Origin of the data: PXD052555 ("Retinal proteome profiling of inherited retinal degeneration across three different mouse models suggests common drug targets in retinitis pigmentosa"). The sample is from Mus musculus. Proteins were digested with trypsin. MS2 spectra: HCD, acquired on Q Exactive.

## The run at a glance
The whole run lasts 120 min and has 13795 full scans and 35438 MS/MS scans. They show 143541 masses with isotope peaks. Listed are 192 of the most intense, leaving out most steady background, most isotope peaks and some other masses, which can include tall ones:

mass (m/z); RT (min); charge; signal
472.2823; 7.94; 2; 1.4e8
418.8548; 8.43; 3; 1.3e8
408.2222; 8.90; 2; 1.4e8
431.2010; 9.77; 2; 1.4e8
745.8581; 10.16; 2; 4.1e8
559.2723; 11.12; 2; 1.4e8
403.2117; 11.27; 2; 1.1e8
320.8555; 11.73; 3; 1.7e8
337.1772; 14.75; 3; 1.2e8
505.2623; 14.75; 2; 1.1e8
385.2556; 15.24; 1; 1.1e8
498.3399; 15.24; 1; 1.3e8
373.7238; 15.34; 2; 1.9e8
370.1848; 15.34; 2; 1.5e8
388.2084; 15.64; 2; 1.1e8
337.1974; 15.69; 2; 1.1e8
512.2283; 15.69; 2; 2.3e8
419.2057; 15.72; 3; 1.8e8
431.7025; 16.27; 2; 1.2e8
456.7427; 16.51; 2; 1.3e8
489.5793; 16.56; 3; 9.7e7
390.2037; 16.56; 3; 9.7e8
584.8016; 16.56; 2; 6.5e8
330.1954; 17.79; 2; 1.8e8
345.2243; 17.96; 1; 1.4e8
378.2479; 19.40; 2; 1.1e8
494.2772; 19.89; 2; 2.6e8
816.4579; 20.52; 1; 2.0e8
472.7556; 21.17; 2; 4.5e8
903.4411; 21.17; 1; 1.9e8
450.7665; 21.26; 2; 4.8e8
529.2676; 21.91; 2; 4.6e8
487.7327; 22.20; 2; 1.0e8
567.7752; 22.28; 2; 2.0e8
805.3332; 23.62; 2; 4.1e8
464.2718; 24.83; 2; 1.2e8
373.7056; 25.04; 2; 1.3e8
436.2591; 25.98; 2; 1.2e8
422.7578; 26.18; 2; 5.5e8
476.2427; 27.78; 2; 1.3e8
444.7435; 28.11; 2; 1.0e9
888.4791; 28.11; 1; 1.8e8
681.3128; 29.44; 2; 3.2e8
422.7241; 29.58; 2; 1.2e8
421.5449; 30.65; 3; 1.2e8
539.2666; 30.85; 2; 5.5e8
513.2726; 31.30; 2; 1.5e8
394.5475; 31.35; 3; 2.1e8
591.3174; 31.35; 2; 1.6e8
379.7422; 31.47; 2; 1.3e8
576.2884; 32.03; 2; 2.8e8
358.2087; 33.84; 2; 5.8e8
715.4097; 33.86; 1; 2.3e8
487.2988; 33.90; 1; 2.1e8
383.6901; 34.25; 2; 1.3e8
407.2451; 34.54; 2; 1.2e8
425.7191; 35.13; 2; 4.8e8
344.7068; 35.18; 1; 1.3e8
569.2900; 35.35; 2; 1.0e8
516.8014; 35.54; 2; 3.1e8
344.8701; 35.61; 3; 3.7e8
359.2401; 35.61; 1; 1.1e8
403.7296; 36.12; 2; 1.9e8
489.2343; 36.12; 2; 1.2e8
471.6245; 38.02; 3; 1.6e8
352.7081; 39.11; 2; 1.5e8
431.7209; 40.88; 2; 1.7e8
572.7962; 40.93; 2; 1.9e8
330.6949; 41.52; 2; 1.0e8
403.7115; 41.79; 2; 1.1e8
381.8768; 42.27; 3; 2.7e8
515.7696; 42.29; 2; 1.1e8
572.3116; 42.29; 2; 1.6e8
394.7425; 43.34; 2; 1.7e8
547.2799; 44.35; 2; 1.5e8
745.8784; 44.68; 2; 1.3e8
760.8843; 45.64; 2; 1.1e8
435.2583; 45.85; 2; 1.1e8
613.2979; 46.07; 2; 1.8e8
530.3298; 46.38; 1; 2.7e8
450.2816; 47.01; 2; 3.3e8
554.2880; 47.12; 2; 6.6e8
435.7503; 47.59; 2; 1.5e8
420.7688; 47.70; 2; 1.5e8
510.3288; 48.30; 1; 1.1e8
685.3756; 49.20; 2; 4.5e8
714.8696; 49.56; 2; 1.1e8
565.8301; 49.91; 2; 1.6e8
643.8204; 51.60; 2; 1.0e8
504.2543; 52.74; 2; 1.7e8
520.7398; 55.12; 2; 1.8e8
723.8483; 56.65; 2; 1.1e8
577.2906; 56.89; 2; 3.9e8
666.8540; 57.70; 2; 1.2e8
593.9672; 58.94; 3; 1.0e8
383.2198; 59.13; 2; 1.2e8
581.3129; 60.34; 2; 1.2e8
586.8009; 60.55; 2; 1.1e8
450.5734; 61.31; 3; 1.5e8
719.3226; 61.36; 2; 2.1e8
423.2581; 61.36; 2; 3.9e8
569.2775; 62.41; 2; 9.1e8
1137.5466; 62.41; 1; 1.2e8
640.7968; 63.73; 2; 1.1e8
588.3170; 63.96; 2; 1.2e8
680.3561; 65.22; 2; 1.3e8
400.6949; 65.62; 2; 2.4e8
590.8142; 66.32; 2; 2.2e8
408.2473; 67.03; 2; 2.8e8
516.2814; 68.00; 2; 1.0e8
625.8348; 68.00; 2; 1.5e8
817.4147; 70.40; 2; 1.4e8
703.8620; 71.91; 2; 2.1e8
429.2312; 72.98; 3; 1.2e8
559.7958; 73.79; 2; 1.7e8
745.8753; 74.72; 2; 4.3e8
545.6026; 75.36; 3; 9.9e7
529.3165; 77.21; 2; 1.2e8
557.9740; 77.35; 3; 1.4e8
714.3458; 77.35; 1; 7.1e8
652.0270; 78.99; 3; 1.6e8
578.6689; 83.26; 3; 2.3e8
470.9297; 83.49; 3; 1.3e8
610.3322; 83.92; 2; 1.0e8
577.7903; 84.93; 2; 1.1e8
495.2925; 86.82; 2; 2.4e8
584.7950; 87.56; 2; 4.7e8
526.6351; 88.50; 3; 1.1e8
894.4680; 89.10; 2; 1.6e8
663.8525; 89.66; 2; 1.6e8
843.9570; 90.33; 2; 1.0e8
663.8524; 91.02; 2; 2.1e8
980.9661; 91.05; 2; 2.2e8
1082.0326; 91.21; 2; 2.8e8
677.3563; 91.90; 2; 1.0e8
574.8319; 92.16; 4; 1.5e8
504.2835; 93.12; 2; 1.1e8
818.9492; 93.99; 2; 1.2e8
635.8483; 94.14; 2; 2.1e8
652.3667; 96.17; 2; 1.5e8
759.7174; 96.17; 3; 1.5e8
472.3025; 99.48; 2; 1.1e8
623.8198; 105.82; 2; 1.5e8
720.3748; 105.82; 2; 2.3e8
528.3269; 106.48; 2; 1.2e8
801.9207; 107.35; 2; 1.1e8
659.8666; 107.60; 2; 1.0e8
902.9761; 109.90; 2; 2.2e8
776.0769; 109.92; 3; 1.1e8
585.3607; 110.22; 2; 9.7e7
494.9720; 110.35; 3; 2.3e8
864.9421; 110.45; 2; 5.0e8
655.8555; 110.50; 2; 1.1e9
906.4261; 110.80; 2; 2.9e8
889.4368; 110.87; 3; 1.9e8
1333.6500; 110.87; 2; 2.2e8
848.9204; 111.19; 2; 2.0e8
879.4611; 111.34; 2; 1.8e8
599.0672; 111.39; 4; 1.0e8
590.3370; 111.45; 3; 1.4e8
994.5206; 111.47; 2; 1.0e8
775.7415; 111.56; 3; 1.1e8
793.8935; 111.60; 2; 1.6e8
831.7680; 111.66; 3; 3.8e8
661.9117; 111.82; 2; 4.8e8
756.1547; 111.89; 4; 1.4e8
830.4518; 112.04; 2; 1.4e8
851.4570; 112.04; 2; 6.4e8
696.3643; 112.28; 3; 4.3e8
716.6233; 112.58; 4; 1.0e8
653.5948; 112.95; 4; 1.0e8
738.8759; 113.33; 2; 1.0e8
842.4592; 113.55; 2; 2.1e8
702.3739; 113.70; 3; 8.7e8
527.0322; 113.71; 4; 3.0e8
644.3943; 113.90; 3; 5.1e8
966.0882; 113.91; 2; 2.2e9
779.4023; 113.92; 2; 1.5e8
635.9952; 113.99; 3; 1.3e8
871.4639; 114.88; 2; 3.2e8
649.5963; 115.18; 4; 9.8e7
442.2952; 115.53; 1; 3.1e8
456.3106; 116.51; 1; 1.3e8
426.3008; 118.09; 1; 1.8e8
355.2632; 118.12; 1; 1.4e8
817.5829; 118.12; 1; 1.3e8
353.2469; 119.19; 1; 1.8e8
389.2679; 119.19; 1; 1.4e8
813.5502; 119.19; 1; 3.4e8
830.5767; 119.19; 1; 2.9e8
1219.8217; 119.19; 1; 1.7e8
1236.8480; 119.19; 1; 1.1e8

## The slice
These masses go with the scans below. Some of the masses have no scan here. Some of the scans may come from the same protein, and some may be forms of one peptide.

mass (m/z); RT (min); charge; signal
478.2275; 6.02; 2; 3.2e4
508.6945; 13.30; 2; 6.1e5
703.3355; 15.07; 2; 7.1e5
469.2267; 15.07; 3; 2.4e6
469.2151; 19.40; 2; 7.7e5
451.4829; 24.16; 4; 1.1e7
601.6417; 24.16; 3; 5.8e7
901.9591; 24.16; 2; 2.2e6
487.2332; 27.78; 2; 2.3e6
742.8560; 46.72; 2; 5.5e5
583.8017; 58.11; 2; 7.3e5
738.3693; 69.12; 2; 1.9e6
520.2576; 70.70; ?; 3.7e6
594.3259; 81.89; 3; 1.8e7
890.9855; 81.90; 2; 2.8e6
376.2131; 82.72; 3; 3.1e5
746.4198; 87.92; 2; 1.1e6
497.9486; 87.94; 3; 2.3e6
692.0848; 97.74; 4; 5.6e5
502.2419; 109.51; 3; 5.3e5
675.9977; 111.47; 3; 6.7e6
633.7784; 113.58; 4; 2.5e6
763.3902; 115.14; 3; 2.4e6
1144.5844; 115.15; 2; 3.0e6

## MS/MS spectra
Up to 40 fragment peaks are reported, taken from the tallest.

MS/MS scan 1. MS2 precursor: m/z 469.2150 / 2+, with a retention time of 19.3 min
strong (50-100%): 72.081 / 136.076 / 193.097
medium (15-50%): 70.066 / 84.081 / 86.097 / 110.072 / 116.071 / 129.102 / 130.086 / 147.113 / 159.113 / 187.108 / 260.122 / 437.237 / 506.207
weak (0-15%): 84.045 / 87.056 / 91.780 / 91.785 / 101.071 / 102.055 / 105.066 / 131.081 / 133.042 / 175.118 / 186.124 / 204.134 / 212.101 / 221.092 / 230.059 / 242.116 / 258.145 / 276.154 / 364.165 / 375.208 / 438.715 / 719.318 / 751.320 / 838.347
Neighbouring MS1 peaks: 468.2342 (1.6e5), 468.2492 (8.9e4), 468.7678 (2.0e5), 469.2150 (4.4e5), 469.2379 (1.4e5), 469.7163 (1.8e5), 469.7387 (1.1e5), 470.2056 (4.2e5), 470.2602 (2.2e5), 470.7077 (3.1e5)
ID: VSC(+57.02)NIC(+57.02)GK
Certainty: 0.99
Ion assignments: 147.113 y1 | 204.134 y2 | 364.165 y3 | 751.320 y6 | 838.347 y7 | 187.108 b2 | 129.102 y1-H2O | 130.086 y1-NH3 | 186.124 y2-H2O | 159.113 a2 | 72.081 immonium V | 84.081 immonium K-NH3 | 86.097 immonium L/I | 87.056 immonium N | 133.042 immonium C(cam)

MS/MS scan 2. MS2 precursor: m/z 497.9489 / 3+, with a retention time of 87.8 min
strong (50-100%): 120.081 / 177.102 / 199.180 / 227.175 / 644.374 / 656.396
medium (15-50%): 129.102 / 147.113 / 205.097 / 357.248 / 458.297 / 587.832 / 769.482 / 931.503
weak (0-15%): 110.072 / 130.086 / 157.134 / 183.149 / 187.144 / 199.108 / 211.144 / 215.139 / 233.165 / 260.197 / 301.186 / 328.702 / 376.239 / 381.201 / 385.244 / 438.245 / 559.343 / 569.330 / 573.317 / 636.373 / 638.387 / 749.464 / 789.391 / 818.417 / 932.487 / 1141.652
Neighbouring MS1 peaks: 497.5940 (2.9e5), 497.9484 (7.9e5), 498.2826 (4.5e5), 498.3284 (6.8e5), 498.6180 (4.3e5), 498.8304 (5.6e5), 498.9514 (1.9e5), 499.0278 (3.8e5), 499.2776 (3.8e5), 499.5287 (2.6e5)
ID: GFLFRGQISEPLK
Certainty: 0.99
Ion assignments: 147.113 y1 | 260.197 y2 | 357.248 y3 | 587.832 y10 2+ | 644.374 y11 2+ | 205.097 b2 | 129.102 y1-H2O | 130.086 y1-NH3 | 177.102 a2 | 183.149 int PL-CO | 211.144 int PL | 120.081 immonium F

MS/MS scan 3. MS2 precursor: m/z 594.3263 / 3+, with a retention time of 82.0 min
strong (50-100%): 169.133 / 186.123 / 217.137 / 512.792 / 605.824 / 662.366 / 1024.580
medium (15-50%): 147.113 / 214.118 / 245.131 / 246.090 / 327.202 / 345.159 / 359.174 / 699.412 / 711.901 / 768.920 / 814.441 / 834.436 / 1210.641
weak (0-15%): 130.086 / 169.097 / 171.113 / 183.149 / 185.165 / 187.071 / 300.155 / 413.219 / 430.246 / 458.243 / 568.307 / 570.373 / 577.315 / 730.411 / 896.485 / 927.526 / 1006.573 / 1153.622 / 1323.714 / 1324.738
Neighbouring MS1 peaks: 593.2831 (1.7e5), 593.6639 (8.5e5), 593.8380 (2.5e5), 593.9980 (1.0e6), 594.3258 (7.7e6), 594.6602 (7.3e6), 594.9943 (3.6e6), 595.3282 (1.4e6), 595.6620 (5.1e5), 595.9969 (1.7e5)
ID: IMNVIGEPIDERGPIK
Certainty: 0.99
Ion assignments: 147.113 y1 | 570.373 y5 | 699.412 y6 | 814.441 y7 | 927.526 y8 | 1024.580 y9 | 512.792 y9 2+ | 1153.622 y10 | 577.315 y10 2+ | 1210.641 y11 | 605.824 y11 2+ | 1323.714 y12 | 662.366 y12 2+ | 711.901 y13 2+ | 768.920 y14 2+ | 834.436 y15 2+ | 245.131 b2 | 359.174 b3 | 458.243 b4 | 130.086 y1-NH3 | 1006.573 y9-H2O | 568.307 y10-H2O 2+ | 217.137 a2 | 430.246 a4 | 171.113 int IG | 186.123 int NV-CO | 187.071 int GE | 214.118 int NV | 246.090 int MN | 300.155 int IGE | 327.202 int NVI | 345.159 int MNV

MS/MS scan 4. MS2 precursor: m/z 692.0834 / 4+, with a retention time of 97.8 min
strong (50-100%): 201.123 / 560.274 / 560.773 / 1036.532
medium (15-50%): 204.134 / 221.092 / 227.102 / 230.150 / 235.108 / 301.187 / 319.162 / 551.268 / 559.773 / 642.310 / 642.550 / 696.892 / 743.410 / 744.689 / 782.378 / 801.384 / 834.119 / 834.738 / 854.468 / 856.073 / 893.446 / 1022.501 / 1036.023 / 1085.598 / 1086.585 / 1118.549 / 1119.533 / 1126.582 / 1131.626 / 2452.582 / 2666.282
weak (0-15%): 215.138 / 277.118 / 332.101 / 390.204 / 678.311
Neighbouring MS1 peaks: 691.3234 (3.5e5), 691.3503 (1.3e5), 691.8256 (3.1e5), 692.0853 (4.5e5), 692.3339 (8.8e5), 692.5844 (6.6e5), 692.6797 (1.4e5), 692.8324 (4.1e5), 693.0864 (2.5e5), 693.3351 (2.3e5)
ID: TVYGGGC(+57.02)SEM(+15.99)LMAHAVTQLANRTPGK
Certainty: 0.85
Competing matches: TVYGGGC(+57.02)SEMLM(+15.99)AHAVTQLANRTPGK [0.05]
Ion assignments (top candidate): 204.134 y2 | 301.187 y3 | 743.410 y7 | 1085.598 y10 | 696.892 y13 2+ | 854.468 y16 2+ | 1036.023 y19 2+ | 782.378 y22 3+ | 801.384 y23 3+ | 201.123 b2 | 332.101 int GGGC(+57.02) | 1036.532 y19 2+ isotope

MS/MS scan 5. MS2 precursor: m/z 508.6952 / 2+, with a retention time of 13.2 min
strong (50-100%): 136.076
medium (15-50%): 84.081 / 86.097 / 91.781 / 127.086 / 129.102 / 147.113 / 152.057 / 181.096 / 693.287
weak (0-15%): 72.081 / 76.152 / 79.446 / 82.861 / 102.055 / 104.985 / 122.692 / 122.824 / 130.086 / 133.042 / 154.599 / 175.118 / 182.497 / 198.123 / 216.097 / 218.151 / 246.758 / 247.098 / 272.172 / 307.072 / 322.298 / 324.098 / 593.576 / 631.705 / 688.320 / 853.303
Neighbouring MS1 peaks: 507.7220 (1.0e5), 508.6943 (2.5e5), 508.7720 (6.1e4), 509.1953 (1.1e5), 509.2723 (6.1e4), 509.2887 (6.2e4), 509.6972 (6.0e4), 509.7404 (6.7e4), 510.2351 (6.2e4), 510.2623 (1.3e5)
ID: YC(+57.02)ADC(+57.02)EAK
Certainty: 0.98
Ion assignments: 147.113 y1 | 218.151 y2 | 693.287 y6 | 853.303 y7 | 324.098 b2 | 129.102 y1-H2O | 130.086 y1-NH3 | 84.081 immonium K-NH3 | 102.055 immonium E | 133.042 immonium C(cam) | 136.076 immonium Y

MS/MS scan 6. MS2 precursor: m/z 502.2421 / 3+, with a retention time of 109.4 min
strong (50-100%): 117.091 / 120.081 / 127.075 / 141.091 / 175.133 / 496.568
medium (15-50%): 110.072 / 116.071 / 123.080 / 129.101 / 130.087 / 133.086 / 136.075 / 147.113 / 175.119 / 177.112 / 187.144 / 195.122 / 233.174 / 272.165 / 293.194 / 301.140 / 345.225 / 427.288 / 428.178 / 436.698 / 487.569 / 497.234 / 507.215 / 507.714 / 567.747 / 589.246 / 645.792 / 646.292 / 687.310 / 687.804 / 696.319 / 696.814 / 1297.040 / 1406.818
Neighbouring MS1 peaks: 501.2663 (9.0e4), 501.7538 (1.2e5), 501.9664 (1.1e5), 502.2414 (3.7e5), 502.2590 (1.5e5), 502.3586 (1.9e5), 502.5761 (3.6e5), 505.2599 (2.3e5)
ID: LTIFEQENFLGR, carrying a calcium ion in place of two protons (+37.947 Da) at an undetermined site
Certainty: 0.40
Competing matches: none of these [0.60]
Ion assignments: 175.119 y1 | 345.225 y3 | 589.246 y9 2+ | 645.792 y10 2+ | 696.319 y11 2+ | 687.310 y11-H2O 2+ | 687.804 y11-NH3 2+ | 187.144 a2 | 496.568 p-NH3 3+ | 120.081 immonium F | 646.292 y10 2+ isotope

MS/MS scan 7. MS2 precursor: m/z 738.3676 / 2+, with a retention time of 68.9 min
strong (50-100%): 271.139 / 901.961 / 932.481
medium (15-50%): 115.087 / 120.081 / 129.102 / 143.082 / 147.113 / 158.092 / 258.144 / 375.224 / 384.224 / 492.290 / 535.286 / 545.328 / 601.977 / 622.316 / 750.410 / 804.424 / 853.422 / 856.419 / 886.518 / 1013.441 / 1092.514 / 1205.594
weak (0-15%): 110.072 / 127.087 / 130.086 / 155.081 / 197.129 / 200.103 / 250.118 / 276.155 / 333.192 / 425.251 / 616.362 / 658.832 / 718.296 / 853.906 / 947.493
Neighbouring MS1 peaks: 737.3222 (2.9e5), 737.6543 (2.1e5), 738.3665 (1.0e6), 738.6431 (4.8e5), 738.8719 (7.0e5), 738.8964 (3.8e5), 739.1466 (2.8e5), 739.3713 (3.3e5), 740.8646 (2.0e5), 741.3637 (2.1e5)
ID: AAQLC(+57.02)GAGMAAVVEK
Certainty: 0.99
Ion assignments: 147.113 y1 | 276.155 y2 | 375.224 y3 | 545.328 y5 | 616.362 y6 | 804.424 y8 | 932.481 y10 | 1092.514 y11 | 1205.594 y12 | 143.082 b2 | 271.139 b3 | 384.224 b4 | 129.102 y1-H2O | 130.086 y1-NH3 | 258.144 y2-H2O | 115.087 a2 | 200.103 int AQ

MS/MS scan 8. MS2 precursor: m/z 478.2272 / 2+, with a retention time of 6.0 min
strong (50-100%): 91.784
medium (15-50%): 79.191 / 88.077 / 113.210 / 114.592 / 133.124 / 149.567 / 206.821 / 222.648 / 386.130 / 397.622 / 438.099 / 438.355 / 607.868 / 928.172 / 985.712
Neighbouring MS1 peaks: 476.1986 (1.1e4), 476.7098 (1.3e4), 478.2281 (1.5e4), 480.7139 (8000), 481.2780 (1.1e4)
ID: VINDKHDD
Certainty: 0.35
Competing matches: none of these [0.65]
Ion assignments: 386.130 y3

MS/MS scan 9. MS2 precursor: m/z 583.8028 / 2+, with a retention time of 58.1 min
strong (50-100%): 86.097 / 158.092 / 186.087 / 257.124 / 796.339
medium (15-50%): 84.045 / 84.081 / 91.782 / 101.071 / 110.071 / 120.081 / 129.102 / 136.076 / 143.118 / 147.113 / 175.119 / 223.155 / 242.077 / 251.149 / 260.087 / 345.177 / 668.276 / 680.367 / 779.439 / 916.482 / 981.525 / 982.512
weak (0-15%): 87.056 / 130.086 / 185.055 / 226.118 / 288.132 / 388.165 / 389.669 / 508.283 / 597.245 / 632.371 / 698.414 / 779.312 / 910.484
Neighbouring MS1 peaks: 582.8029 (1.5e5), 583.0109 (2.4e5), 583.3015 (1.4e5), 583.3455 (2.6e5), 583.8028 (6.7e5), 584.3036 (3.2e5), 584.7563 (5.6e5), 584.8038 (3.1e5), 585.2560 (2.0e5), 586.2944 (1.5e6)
ID: (+57.02)-GAAMVTAVAYR
Certainty: 0.70
Competing matches: none of these [0.30]
Ion assignments: 175.119 y1 | 508.283 y4 | 680.367 y6 | 779.439 y7 | 910.484 y8 | 981.525 y9 | 186.087 b2 | 257.124 b3 | 388.165 b4 | 87.056 a1 | 158.092 a2 | 136.076 immonium Y

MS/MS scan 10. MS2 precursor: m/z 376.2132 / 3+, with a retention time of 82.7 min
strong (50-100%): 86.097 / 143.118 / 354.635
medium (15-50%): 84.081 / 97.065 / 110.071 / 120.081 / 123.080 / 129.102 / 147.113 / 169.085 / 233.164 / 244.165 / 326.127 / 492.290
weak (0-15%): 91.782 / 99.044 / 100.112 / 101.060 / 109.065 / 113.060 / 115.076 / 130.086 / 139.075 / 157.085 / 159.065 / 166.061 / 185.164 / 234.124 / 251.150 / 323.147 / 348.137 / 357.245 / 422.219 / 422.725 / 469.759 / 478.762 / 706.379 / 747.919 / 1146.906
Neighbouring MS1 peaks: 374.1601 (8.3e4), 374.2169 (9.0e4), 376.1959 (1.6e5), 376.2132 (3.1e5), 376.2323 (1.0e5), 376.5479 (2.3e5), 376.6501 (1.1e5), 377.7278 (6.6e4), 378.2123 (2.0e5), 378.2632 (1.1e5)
ID: GLLHSFDLPK
Certainty: 0.99
Ion assignments: 147.113 y1 | 244.165 y2 | 357.245 y3 | 706.379 y6 | 422.219 y7 2+ | 478.762 y8 2+ | 129.102 y1-H2O | 130.086 y1-NH3 | 469.759 y8-H2O 2+ | 143.118 a2 | 251.150 int LH | 84.081 immonium K-NH3 | 86.097 immonium L/I | 110.071 immonium H | 120.081 immonium F

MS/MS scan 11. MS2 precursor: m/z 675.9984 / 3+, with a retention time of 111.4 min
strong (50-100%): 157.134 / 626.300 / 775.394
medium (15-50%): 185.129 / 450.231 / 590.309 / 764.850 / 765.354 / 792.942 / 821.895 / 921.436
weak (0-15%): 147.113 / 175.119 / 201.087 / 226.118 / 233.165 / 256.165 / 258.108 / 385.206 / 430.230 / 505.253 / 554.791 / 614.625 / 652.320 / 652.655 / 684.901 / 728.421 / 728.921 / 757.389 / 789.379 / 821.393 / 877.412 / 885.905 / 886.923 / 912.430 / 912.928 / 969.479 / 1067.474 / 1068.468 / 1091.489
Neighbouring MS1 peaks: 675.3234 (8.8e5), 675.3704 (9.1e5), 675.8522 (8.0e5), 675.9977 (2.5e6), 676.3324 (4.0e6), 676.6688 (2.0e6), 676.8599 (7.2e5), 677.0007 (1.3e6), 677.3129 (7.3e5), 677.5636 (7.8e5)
ID: AIAELGIYPAVDPLDSTSR plus a calcium ion in place of two protons (+37.947 Da), site not determined
Certainty: 0.40
Competing matches: none of these [0.60]
Ion assignments: 175.119 y1 | 450.231 y4 | 775.394 y7 | 764.850 y14 2+ | 821.393 y15 2+ | 921.436 y17 2+ | 614.625 y17 3+ | 652.320 y18 3+ | 185.129 b2 | 256.165 b3 | 385.206 b4 | 757.389 y7-H2O | 912.430 y17-H2O 2+ | 912.928 y17-NH3 2+ | 157.134 a2 | 201.087 int AE | 652.655 y18 3+ isotope | 765.354 y14 2+ isotope | 821.895 y15 2+ isotope

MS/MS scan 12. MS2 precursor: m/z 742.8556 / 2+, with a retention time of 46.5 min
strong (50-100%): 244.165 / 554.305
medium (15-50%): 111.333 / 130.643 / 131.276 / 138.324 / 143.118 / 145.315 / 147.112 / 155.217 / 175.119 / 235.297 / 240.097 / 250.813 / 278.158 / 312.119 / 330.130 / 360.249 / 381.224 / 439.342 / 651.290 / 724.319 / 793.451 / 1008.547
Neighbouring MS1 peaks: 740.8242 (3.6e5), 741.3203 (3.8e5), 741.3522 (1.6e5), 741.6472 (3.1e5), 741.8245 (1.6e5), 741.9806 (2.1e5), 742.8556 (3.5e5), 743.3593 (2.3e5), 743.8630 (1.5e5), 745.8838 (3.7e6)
ID: (+42.01)-ATDM(+15.99)SQGELIHPK
Certainty: 0.99
Ion assignments: 147.112 y1 | 244.165 y2 | 381.224 y3 | 793.451 y7 | 1008.547 y9 | 330.130 b3 | 312.119 b3-H2O

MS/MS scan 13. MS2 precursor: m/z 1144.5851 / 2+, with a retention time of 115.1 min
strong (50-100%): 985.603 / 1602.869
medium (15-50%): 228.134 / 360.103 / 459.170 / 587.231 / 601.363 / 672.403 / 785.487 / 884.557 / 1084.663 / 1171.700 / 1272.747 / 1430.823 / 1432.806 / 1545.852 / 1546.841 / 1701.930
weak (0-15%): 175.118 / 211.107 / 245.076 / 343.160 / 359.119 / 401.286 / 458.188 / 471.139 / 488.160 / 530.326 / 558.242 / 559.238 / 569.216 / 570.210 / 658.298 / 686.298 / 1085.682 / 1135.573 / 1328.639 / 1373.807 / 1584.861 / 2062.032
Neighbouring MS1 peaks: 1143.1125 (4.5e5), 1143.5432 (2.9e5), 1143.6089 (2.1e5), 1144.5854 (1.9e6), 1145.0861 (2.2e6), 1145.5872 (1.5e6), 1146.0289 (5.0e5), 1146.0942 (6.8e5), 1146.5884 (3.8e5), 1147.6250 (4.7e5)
ID: VQDDEVGDGTTSVTVLAAELLR
Certainty: 0.99
Ion assignments: 175.118 y1 | 401.286 y3 | 530.326 y4 | 601.363 y5 | 672.403 y6 | 785.487 y7 | 884.557 y8 | 985.603 y9 | 1084.663 y10 | 1171.700 y11 | 1272.747 y12 | 1373.807 y13 | 1430.823 y14 | 1545.852 y15 | 1602.869 y16 | 1701.930 y17 | 228.134 b2 | 343.160 b3 | 458.188 b4 | 587.231 b5 | 686.298 b6 | 1584.861 y16-H2O | 211.107 b2-NH3 | 569.216 b5-H2O | 570.210 b5-NH3 | 559.238 a5 | 658.298 a6 | 1135.573 p-H2O 2+ | 245.076 int DE | 359.119 int QDD | 360.103 int DDE | 459.170 int DDEV | 488.160 int QDDE

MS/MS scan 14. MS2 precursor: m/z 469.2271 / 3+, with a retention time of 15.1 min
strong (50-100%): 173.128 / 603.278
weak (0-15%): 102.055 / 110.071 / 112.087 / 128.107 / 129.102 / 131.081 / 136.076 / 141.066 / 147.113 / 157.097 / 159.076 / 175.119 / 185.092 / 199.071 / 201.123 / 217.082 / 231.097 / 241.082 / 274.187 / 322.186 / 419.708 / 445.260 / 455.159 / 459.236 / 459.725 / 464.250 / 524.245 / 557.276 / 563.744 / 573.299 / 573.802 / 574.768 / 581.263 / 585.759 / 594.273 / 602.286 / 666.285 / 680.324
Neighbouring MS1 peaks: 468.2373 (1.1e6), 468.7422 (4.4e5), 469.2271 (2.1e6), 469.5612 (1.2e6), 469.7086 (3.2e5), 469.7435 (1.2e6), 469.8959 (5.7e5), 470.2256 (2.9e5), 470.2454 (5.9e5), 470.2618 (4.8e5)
ID: SIGTENTEENRR
Certainty: 0.99
Ion assignments: 175.119 y1 | 445.260 y3 | 459.725 y7 2+ | 524.245 y8 2+ | 574.768 y9 2+ | 603.278 y10 2+ | 201.123 b2 | 557.276 y4-NH3 | 594.273 y10-H2O 2+ | 173.128 a2 | 131.081 int GT-CO | 141.066 int GT-H2O | 159.076 int GT | 231.097 int TE | 102.055 immonium E | 112.087 immonium R-NH3

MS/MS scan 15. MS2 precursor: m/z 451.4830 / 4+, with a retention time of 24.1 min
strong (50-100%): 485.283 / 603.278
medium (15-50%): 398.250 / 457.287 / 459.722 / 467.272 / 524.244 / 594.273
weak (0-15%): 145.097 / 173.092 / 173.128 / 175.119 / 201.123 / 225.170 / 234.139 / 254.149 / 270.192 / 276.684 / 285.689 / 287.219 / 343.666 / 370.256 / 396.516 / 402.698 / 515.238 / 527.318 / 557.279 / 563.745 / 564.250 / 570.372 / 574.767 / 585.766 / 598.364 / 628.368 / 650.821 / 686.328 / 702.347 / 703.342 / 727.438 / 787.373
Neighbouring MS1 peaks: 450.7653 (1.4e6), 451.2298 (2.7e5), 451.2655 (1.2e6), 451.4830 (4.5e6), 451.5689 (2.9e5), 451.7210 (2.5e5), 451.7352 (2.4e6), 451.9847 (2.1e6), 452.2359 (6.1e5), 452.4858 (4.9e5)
Against scan 14, this peptide measures about 397.24 Da heavier. Recurring here: that scan's y1, y7 2+, y8 2+, y9 2+ and y10 2+. Moved by the same mass: scan 14's b2 to 598.364 (b5 here).
ID: RLQSIGTENTEENRR
Certainty: 0.99
Ion assignments: 175.119 y1 | 703.342 y5 | 402.698 y6 2+ | 459.722 y7 2+ | 524.244 y8 2+ | 574.767 y9 2+ | 603.278 y10 2+ | 270.192 b2 | 398.250 b3 | 485.283 b4 | 598.364 b5 | 557.279 y4-NH3 | 343.666 y5-NH3 2+ | 787.373 y6-NH3 | 515.238 y8-H2O 2+ | 594.273 y10-H2O 2+ | 650.821 y11-H2O 2+ | 467.272 b4-H2O | 234.139 b4-H2O 2+ | 370.256 a3 | 457.287 a4 | 570.372 a5 | 173.128 int SI-CO | 201.123 int SI

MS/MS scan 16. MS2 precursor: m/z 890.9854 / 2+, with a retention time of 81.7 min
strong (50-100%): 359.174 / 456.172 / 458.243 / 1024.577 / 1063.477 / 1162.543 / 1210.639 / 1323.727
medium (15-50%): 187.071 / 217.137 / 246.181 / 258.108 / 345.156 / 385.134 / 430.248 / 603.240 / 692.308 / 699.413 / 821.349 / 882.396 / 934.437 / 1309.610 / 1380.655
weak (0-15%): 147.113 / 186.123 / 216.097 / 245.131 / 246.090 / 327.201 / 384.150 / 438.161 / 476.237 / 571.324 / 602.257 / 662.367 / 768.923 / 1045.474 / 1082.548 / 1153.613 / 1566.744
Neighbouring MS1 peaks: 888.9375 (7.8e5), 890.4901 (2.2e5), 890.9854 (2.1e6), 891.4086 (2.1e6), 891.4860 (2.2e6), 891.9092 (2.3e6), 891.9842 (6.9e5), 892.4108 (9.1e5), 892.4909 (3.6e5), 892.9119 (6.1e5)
The same neutral mass as scan 3, in a different charge state and at about the same time. Recurring here: that scan's y1, y6, y9, y10, y11, y12, y12 2+ and y14 2+.
ID: IMNVIGEPIDERGPIK
Certainty: 0.99
Ion assignments: 147.113 y1 | 699.413 y6 | 1024.577 y9 | 1153.613 y10 | 1210.639 y11 | 1323.727 y12 | 662.367 y12 2+ | 768.923 y14 2+ | 245.131 b2 | 359.174 b3 | 458.243 b4 | 571.324 b5 | 1082.548 b10 | 217.137 a2 | 430.248 a4 | 187.071 int GE | 246.090 int MN | 327.201 int NVI | 345.156 int MNV
Further peaks fit a co-eluting peptide: QSGEAFVELESEDDVK, 2+, precursor 891.41. Ions: 216.097 b2 | 246.181 y2 | 476.237 y4 | 692.308 y6 | 821.349 y7 | 934.437 y8 | 1063.477 y9 | 1162.543 y10 | 1309.610 y11 | 1380.655 y12

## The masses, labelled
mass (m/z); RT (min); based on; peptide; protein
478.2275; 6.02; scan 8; VINDKHDD (only a guess); Psmd1, if the peptide is right
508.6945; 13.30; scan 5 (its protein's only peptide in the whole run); YC(+57.02)ADC(+57.02)EAK; Smap1 (rests on one peptide)
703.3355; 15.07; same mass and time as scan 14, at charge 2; SIGTENTEENRR; Aldoa
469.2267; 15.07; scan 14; SIGTENTEENRR; Aldoa
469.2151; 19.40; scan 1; VSC(+57.02)NIC(+57.02)GK; Vezf1
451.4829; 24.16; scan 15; RLQSIGTENTEENRR; Aldoa
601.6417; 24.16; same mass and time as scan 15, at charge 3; RLQSIGTENTEENRR; Aldoa
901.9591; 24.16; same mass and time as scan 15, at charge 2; RLQSIGTENTEENRR; Aldoa
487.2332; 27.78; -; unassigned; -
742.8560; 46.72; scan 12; (+42.01)-ATDM(+15.99)SQGELIHPK; Hp1bp3
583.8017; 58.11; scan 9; (+57.02)-GAAMVTAVAYR (uncertain); Hk1 (or a close relative), if the peptide is right
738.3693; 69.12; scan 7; AAQLC(+57.02)GAGMAAVVEK; Hk1
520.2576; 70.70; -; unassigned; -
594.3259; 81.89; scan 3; IMNVIGEPIDERGPIK; Atp5f1b
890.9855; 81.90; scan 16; IMNVIGEPIDERGPIK; Atp5f1b
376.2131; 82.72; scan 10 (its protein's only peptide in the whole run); GLLHSFDLPK; Eif2a (rests on one peptide)
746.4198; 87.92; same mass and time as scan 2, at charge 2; GFLFRGQISEPLK; Hk1
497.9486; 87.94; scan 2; GFLFRGQISEPLK; Hk1
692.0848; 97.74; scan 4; TVYGGGC(+57.02)SEM(+15.99)LMAHAVTQLANRTPGK (site uncertain); Cct2
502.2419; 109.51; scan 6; LTIFEQENFLGR with a calcium ion in place of two protons (+37.947 Da) (unlocalised) (only a guess); Cryba4, if the peptide is right
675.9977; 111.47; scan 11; AIAELGIYPAVDPLDSTSR with a calcium ion in place of two protons (+37.947 Da); the site is not settled (only a guess); Atp5f1b, if the peptide is right
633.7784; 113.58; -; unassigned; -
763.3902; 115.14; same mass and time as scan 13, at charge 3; VQDDEVGDGTTSVTVLAAELLR; Cct2
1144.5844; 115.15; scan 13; VQDDEVGDGTTSVTVLAAELLR; Cct2

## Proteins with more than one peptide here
- Scans 2 and 7: 2 peptides of Hexokinase-1 (Hk1, P17710). These scans cover residues 821-833 and 886-900 of its 974 residues. Scan 9 may belong here too.
- Scans 4 and 13: 2 peptides of T-complex protein 1 subunit beta (Cct2, P80314). These scans cover residues 90-111 and 406-431 of its 535 residues.
- Scans 14 and 15: 2 peptides of Fructose-bisphosphate aldolase A (Aldoa, P05064). These scans cover residues 43-57 of its 364 residues.